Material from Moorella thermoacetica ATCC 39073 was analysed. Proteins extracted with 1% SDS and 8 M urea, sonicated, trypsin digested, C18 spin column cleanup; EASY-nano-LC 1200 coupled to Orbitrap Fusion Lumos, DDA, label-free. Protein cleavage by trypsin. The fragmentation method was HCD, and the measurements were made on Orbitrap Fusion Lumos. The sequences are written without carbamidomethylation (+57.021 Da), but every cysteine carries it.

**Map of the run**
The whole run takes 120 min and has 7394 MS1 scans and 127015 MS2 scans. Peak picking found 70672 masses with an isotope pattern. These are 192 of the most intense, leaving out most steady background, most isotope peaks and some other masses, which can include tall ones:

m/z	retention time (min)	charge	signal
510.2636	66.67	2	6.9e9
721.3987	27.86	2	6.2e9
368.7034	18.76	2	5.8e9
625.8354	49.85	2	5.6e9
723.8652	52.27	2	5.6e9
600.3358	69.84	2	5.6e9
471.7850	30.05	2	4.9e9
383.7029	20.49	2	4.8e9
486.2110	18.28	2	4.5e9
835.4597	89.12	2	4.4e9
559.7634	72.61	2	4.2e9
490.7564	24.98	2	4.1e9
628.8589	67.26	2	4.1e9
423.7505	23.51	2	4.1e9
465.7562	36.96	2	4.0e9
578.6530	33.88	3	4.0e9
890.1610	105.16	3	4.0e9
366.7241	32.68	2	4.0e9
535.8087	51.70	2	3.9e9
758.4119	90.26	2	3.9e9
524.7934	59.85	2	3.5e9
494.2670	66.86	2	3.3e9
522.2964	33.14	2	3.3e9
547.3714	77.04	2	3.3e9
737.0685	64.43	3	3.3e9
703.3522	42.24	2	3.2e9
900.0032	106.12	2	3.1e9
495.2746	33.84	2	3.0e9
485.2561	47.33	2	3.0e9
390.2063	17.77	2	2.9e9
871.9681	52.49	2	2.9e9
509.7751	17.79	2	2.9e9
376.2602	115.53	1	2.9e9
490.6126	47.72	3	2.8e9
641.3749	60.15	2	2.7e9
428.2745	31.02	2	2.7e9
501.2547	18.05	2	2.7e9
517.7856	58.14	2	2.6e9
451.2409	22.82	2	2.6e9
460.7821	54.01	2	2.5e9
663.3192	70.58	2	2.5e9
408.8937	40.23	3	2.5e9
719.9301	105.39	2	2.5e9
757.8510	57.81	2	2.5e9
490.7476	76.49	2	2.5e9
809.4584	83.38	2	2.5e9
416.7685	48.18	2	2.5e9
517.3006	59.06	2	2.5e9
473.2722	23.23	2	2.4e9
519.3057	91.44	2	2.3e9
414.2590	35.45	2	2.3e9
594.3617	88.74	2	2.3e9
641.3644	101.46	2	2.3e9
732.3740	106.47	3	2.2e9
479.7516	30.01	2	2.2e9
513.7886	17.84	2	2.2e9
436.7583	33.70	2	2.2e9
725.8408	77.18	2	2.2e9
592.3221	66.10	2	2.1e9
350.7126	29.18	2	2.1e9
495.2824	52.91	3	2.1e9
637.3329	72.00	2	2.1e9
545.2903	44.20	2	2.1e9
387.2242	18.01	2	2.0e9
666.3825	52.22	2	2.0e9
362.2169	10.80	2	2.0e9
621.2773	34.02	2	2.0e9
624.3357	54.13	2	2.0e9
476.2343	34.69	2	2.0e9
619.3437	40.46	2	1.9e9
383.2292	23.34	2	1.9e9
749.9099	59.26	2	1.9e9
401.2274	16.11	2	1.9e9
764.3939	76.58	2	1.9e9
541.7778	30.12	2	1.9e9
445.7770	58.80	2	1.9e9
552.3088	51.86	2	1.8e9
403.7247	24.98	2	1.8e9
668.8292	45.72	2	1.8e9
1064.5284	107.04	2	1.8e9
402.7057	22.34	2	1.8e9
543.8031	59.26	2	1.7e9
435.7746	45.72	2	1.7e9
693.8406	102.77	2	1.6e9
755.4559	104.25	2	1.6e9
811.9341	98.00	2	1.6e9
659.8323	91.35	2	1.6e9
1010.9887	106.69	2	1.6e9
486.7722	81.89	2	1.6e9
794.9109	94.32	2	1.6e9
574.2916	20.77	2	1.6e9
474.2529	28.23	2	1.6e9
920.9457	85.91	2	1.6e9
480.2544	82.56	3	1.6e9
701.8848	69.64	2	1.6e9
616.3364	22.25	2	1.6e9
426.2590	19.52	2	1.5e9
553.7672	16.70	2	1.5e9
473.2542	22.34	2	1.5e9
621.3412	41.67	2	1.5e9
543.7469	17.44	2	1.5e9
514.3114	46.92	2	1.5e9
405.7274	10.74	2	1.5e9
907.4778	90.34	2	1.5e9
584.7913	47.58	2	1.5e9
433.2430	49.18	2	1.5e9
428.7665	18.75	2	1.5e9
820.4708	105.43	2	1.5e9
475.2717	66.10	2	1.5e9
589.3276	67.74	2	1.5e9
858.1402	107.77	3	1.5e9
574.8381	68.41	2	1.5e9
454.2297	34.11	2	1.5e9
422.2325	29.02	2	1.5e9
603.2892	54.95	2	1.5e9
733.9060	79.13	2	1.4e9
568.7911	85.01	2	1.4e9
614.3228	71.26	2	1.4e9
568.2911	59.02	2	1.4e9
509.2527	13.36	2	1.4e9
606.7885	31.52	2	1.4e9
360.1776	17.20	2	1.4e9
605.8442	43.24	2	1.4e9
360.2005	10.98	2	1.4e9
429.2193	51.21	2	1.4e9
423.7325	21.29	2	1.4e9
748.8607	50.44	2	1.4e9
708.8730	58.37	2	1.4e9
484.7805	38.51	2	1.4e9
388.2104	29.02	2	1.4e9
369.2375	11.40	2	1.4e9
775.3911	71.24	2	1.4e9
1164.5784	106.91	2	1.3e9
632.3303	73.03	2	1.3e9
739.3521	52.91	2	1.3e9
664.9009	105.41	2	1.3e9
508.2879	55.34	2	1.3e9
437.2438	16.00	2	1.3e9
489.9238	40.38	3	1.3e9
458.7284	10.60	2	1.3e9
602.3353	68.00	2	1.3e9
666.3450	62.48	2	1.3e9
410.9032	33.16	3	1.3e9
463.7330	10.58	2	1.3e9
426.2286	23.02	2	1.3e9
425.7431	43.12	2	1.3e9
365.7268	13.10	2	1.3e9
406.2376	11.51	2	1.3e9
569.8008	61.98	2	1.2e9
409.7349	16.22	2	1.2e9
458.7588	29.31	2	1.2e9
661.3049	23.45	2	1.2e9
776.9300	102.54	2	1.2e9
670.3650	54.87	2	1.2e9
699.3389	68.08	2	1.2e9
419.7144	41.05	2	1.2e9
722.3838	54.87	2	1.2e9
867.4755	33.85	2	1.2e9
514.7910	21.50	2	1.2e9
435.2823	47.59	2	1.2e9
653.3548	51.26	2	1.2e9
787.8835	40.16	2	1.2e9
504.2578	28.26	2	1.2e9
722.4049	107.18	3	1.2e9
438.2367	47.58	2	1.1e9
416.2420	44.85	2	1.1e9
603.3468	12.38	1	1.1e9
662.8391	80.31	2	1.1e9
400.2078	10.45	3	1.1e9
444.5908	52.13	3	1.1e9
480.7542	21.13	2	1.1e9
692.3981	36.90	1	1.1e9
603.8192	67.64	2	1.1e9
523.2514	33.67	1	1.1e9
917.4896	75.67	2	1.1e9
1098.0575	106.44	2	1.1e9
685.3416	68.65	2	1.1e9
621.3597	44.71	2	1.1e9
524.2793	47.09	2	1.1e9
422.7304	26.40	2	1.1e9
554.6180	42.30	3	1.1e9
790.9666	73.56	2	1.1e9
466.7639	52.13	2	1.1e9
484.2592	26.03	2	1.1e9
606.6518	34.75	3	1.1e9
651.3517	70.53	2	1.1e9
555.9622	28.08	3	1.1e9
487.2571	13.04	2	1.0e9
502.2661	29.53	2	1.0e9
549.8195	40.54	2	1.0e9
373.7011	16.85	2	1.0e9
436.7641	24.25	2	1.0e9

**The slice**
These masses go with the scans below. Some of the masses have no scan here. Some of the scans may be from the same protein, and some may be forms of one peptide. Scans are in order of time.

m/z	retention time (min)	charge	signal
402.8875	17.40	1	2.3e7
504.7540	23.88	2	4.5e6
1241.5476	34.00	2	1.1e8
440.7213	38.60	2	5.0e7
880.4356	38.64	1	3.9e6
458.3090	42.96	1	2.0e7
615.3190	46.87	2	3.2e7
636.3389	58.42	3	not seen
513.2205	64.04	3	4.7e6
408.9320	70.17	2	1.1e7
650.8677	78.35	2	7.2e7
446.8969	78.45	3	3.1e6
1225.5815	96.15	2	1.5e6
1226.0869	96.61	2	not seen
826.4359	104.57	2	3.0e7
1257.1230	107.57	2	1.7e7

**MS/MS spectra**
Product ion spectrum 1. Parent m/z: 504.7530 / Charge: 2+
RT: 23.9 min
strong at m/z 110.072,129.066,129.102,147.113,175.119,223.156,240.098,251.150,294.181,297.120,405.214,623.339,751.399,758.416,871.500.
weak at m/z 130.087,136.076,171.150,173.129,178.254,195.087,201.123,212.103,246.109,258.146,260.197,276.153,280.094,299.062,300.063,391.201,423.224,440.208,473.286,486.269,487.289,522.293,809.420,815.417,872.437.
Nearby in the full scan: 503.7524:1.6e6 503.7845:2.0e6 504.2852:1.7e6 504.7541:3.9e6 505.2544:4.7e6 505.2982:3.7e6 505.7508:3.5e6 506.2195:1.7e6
Rank 1: not identified

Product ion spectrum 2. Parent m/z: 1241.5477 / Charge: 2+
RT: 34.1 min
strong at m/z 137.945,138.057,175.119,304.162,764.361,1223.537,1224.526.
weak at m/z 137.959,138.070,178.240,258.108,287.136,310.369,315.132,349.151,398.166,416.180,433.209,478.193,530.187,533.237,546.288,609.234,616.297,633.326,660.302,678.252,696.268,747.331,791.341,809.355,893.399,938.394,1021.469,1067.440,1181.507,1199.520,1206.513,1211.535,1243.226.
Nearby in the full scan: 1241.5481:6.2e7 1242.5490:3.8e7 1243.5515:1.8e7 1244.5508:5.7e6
Rank 1: no reliable match

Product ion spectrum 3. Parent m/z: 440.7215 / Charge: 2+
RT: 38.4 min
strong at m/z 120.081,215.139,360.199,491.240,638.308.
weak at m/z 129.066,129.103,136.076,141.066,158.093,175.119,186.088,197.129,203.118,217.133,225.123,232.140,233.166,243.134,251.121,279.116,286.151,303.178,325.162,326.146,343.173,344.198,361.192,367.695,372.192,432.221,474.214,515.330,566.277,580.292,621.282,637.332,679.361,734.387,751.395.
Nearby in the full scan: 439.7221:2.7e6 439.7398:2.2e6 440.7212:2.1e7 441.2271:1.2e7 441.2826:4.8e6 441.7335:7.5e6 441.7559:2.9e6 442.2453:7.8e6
Rank 1: ELFMGQR (confident, 99%)
Source protein: Putative competence-damage inducible protein (cinA, Q2RKI6)
Explained peaks: 120.081 (imm. F), 158.093 (y1-NH3+), 175.119 (y1+), 186.088 (int(GQ)), 215.139 (a2+), 225.123 (b2-H2O+), 243.134 (b2+), 251.121 (int(FM-CO)), 279.116 (int(FM)), 286.151 (y2-NH3+), 303.178 (y2+), 343.173 (y3-NH3+), 360.199 (y3+), 372.192 (b3-H2O+), 474.214 (y4-NH3+), 491.240 (y4+), 621.282 (y5-NH3+), 638.308 (y5+), 751.395 (y6+)

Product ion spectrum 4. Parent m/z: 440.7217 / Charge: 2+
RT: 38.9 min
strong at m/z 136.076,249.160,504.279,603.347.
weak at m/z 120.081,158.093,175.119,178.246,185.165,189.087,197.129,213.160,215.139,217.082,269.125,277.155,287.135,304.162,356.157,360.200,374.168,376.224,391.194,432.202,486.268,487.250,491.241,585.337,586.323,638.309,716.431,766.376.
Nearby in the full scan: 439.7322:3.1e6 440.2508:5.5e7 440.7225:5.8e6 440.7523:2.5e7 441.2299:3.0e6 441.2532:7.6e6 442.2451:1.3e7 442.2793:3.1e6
Same precursor as scan 3. Recurring here: scan 3's y1+, y3+, y4+ and y5+.
Rank 1: ELFMGQR (fairly confident, 90%)
Source protein: Putative competence-damage inducible protein (cinA, Q2RKI6)
Explained peaks: 120.081 (imm. F), 158.093 (y1-NH3+), 175.119 (y1+), 215.139 (a2+), 360.200 (y3+), 432.202 (prec-NH3++), 491.241 (y4+), 638.309 (y5+)

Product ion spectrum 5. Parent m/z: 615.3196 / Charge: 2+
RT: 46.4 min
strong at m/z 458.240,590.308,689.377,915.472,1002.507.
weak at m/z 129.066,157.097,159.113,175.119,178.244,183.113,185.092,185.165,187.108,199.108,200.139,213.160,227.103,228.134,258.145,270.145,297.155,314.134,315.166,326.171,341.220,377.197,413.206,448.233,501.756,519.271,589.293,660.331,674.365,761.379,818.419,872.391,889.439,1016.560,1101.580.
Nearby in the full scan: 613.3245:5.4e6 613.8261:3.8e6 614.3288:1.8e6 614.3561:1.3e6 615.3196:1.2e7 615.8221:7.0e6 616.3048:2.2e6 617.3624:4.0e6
Rank 1: GAVSPEVAAAMAR (confident, 99%)
Source protein: Putative competence-damage inducible protein (cinA, Q2RKI6)
Explained peaks: 129.066 (b2+), 157.097 (int(SP-CO)), 159.113 (int(VS-CO)), 175.119 (y1+), 185.092 (int(SP)), 187.108 (int(VS)), 199.108 (int(PE-CO)), 200.139 (a3+), 227.103 (int(PE)), 228.134 (b3+), 258.145 (int(AVS)), 297.155 (b4-H2O+), 314.134 (int(SPE)), 315.166 (b4+), 326.171 (int(PEV)), 377.197 (y3+), 413.206 (int(VSPE)), 448.233 (y4+), 458.240 (y9++), 501.756 (y10++), 519.271 (y5+), 590.308 (y6+), 689.377 (y7+), 818.419 (y8+), 915.472 (y9+), 1002.507 (y10+), 1101.580 (y11+)

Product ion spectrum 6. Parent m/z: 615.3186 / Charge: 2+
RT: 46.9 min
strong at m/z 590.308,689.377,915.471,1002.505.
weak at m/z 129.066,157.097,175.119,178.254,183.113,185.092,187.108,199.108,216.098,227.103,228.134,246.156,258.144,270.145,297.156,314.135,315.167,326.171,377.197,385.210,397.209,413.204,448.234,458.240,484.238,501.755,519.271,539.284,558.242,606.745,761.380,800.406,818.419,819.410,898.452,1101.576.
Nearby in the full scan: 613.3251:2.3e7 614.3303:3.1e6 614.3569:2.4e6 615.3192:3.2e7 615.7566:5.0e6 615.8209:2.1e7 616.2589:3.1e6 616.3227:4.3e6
The same precursor as scan 5 and at about the same time. Recurring here: scan 5's y6+, y7+, y8+, y9+, y9++, y10+, y10++ and y11+.
Rank 1: GAVSPEVAAAMAR (confident, 99%)
Source protein: Putative competence-damage inducible protein (cinA, Q2RKI6)
Explained peaks: 129.066 (b2+), 157.097 (int(SP-CO)), 175.119 (y1+), 185.092 (int(SP)), 187.108 (int(VS)), 199.108 (int(PE-CO)), 227.103 (int(PE)), 228.134 (b3+), 246.156 (y2+), 258.144 (int(AVS)), 297.156 (b4-H2O+), 314.135 (int(SPE)), 315.167 (b4+), 326.171 (int(PEV)), 377.197 (y3+), 397.209 (int(PEVA)), 413.204 (int(VSPE)), 448.234 (y4+), 458.240 (y9++), 501.755 (y10++), 519.271 (y5+), 539.284 (int(PEVAAA)), 590.308 (y6+), 689.377 (y7+), 800.406 (y8-H2O+), 818.419 (y8+), 898.452 (y9-NH3+), 915.471 (y9+), 1002.505 (y10+), 1101.576 (y11+)

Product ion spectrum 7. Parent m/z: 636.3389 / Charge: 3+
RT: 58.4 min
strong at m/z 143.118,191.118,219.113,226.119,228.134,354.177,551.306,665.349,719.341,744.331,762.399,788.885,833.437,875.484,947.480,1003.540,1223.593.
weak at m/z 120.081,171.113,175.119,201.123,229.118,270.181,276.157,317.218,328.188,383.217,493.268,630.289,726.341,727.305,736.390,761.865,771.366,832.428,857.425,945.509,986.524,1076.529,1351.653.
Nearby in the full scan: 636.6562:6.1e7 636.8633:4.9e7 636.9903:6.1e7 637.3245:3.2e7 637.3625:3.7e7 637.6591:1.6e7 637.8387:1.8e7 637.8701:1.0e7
Rank 1: no reliable match

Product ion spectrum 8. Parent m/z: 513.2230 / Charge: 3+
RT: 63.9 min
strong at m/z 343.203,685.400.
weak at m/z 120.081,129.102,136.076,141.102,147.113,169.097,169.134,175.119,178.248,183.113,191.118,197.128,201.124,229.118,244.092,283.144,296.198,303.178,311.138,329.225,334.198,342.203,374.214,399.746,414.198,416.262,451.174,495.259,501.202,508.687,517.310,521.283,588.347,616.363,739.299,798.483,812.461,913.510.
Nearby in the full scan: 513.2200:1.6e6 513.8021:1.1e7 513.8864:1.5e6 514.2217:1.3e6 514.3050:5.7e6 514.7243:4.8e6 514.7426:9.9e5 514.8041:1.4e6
Rank 1: unidentified
Several fragments fit a peptide of similar m/z: LDLPATLAGR (2+, m/z 513.80): 175.119 (y1+), 229.118 (b2+), 303.178 (y3+), 342.203 (b3+), 416.262 (y4+), 517.310 (y5+), 588.347 (y6+), 685.400 (y7+), 798.483 (y8+), 913.510 (y9+)

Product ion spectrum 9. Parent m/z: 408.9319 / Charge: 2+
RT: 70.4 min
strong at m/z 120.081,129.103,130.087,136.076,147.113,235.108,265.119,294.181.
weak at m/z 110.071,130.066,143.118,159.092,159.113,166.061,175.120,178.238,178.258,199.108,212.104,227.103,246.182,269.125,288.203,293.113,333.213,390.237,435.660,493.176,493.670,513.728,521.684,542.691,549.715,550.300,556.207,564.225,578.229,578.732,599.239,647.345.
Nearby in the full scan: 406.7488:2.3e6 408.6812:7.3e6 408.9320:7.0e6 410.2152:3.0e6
Rank 1: none found

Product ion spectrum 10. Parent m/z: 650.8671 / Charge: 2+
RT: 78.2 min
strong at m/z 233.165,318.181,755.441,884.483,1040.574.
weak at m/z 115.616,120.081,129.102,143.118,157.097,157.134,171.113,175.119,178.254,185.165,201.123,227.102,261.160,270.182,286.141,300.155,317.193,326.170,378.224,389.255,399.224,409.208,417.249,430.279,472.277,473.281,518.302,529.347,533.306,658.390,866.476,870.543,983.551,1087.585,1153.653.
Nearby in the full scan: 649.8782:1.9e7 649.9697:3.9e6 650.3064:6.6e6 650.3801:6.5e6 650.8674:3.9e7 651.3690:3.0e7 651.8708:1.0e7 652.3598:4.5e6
Rank 1: FLGVEPEVLAAR (confident, 99%)
Source protein: Putative competence-damage inducible protein (cinA, Q2RKI6)
Explained peaks: 120.081 (imm. F), 129.102 (int(GV-CO)), 143.118 (int(LG-CO)), 157.097 (int(GV)), 171.113 (int(LG)), 175.119 (y1+), 227.102 (int(EP)), 233.165 (a2+), 261.160 (b2+), 270.182 (int(LGV)), 286.141 (int(GVE)), 317.193 (y3+), 318.181 (b3+), 326.170 (int(VEP)), 378.224 (y7++), 389.255 (a4+), 399.224 (int(LGVE)), 417.249 (b4+), 430.279 (y4+), 529.347 (y5+), 658.390 (y6+), 755.441 (y7+), 866.476 (y8-H2O+), 884.483 (y8+), 983.551 (y9+), 1040.574 (y10+), 1153.653 (y11+)

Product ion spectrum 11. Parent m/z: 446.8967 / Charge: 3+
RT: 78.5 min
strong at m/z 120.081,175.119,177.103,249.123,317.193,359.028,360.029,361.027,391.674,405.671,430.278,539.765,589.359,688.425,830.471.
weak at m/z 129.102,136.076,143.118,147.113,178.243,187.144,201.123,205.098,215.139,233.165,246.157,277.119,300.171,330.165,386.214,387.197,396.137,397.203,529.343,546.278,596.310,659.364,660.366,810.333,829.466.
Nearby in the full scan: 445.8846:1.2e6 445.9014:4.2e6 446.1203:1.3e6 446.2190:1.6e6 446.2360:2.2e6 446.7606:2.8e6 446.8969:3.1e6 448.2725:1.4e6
Against scan 10, the neutral mass is about 37.95 Da heavier. Recurring here: scan 10's y1+, y3+, y4+ and y5+.
Rank 1: FLGVEPEVLAAR, carrying a calcium ion in place of two protons (+37.947 Da) at an undetermined site (fairly confident, 90%)
Source protein: Putative competence-damage inducible protein (cinA, Q2RKI6)
Explained peaks: 120.081 (imm. F), 175.119 (y1+), 233.165 (a2+), 246.157 (y2+), 300.171 (b3-H2O+), 317.193 (y3+), 430.278 (y4+), 529.343 (y5+), 539.765 (y10++), 596.310 (y11++), 810.333 (b7+)

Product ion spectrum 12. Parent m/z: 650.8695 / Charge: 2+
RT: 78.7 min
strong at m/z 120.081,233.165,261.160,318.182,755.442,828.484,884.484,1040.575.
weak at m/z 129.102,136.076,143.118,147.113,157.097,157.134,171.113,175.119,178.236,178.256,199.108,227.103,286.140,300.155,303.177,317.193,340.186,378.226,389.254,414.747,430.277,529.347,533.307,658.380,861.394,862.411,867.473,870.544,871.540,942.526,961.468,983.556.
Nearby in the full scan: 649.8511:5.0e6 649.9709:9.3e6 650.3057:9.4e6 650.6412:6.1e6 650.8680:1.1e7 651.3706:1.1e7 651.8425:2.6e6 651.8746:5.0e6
The same precursor as scan 10 and at about the same time. Recurring here: that scan's y3+, y4+, y5+, y7+, y7++, y8+, y9+ and y10+.
Rank 1: FLGVEPEVLAAR (confident, 99%)
Source protein: Putative competence-damage inducible protein (cinA, Q2RKI6)
Explained peaks: 120.081 (imm. F), 129.102 (int(GV-CO)), 143.118 (int(LG-CO)), 157.097 (int(GV)), 171.113 (int(LG)), 175.119 (y1+), 199.108 (int(EP-CO)), 227.103 (int(EP)), 233.165 (a2+), 261.160 (b2+), 286.140 (int(GVE)), 317.193 (y3+), 318.182 (b3+), 378.226 (y7++), 430.277 (y4+), 529.347 (y5+), 755.442 (y7+), 884.484 (y8+), 983.556 (y9+), 1040.575 (y10+)

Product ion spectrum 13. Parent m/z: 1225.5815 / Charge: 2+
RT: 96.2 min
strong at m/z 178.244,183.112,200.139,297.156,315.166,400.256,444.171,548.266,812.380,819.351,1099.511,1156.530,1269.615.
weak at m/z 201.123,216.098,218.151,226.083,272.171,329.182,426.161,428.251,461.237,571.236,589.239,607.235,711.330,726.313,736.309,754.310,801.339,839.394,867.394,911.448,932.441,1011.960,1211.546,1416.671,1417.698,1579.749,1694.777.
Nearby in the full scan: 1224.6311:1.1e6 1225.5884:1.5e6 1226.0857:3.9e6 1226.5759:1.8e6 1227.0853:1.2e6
Rank 1: VTNIPGSSDYFLGGMVTYSNEAK (confident, 99%)
Source protein: Putative competence-damage inducible protein (cinA, Q2RKI6)
Explained peaks: 183.112 (b2-H2O+), 200.139 (y2-H2O+), 201.123 (b2+), 216.098 (int(TN)), 218.151 (y2+), 297.156 (b3-H2O+), 315.166 (b3+), 329.182 (y3-H2O+), 400.256 (a4+), 428.251 (b4+), 444.171 (int(PGSSD)), 461.237 (y4+), 548.266 (y5+), 607.235 (int(PGSSDY)), 711.330 (y6+), 812.380 (y7+), 911.448 (y8+), 1011.960 (y19++), 1099.511 (y10+), 1156.530 (y11+), 1269.615 (y12+), 1579.749 (y14+), 1694.777 (y15+)

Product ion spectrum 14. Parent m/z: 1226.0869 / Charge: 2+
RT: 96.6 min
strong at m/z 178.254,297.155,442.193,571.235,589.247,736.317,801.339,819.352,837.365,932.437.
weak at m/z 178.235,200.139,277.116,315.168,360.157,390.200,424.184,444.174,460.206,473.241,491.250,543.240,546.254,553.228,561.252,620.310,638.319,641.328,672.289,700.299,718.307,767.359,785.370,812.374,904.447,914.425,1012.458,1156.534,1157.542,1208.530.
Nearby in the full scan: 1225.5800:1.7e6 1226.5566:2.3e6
Rank 1: VTNIPGSSDYFLGGMVTYSNEAK picked at isotope +1 (tentative, 60%)
Source protein: Putative competence-damage inducible protein (cinA, Q2RKI6), if the peptide is right
Explained peaks: 200.139 (y2-H2O+), 297.155 (b3-H2O+), 315.168 (b3+), 812.374 (y7+), 1156.534 (y11+), 1157.542 (y11+ iso1)

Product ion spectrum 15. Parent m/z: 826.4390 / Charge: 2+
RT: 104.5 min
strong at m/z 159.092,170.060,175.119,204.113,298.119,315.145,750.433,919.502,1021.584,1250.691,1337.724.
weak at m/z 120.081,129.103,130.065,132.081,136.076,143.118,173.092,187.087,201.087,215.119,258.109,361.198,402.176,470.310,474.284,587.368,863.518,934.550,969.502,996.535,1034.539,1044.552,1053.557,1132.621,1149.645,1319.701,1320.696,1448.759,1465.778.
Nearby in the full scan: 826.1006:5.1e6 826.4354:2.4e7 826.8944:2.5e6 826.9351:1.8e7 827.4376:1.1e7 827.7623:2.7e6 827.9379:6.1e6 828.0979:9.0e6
Rank 1: WQSTQSALYLLWR (fairly confident, 90%)
Source protein: Putative competence-damage inducible protein (cinA, Q2RKI6)
Explained peaks: 136.076 (imm. Y), 159.092 (imm. W), 175.119 (y1+), 298.119 (b2-NH3+), 315.145 (b2+), 361.198 (y2+), 402.176 (b3+), 474.284 (y3+), 587.368 (y4+), 750.433 (y5+), 863.518 (y6+), 934.550 (y7+), 1021.584 (y8+), 1132.621 (y9-NH3+), 1149.645 (y9+), 1250.691 (y10+), 1319.701 (y11-H2O+), 1320.696 (y11-NH3+), 1337.724 (y11+), 1448.759 (y12-NH3+), 1465.778 (y12+)

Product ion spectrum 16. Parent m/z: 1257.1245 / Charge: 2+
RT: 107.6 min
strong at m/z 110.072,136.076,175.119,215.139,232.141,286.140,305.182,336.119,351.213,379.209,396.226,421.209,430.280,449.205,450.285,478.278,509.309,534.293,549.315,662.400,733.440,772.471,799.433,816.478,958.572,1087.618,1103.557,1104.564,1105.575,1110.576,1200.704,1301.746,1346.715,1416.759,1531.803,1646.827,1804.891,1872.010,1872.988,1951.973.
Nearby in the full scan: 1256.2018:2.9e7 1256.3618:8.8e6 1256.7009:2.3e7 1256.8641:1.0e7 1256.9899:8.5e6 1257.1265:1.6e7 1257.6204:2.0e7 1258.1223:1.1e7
Rank 1: LGDYIFGTDDDTLESVTGAILAAR (confident, 99%)
Source protein: Putative competence-damage inducible protein (cinA, Q2RKI6)
Explained peaks: 136.076 (imm. Y), 175.119 (y1+), 286.140 (b3+), 336.119 (int(GDY)), 421.209 (a4+), 430.280 (y4+), 449.205 (b4+), 772.471 (y8+), 958.572 (y10+), 1087.618 (y11+), 1200.704 (y12+), 1301.746 (y13+), 1416.759 (y14+), 1531.803 (y15+), 1646.827 (y16+), 1804.891 (y18+), 1951.973 (y19+)

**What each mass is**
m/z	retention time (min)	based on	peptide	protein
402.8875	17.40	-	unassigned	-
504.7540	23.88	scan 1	unassigned	-
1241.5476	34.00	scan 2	unassigned	-
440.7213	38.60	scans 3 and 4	ELFMGQR	cinA
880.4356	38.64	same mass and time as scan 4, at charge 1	ELFMGQR	cinA
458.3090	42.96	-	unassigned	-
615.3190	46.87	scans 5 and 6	GAVSPEVAAAMAR	cinA
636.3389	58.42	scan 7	unassigned	-
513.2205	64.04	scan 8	unassigned	-
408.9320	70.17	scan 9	unassigned	-
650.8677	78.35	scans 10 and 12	FLGVEPEVLAAR	cinA
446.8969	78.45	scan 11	FLGVEPEVLAAR plus a calcium ion in place of two protons (+37.947 Da), site not determined	cinA
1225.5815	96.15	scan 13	VTNIPGSSDYFLGGMVTYSNEAK	cinA
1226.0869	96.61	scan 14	VTNIPGSSDYFLGGMVTYSNEAK picked at isotope +1 (uncertain)	cinA, if the peptide is right
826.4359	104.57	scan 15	WQSTQSALYLLWR	cinA
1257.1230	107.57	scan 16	LGDYIFGTDDDTLESVTGAILAAR	cinA

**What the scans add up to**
- Scans 3, 4, 5, 6, 10, 11, 12, 13, 15 and 16: 6 peptides of Putative competence-damage inducible protein (cinA, Q2RKI6). These scans cover residues 246-269, 288-310, 313-337, 384-390 and 395-407 of its 414 residues. Scan 14 may belong here too.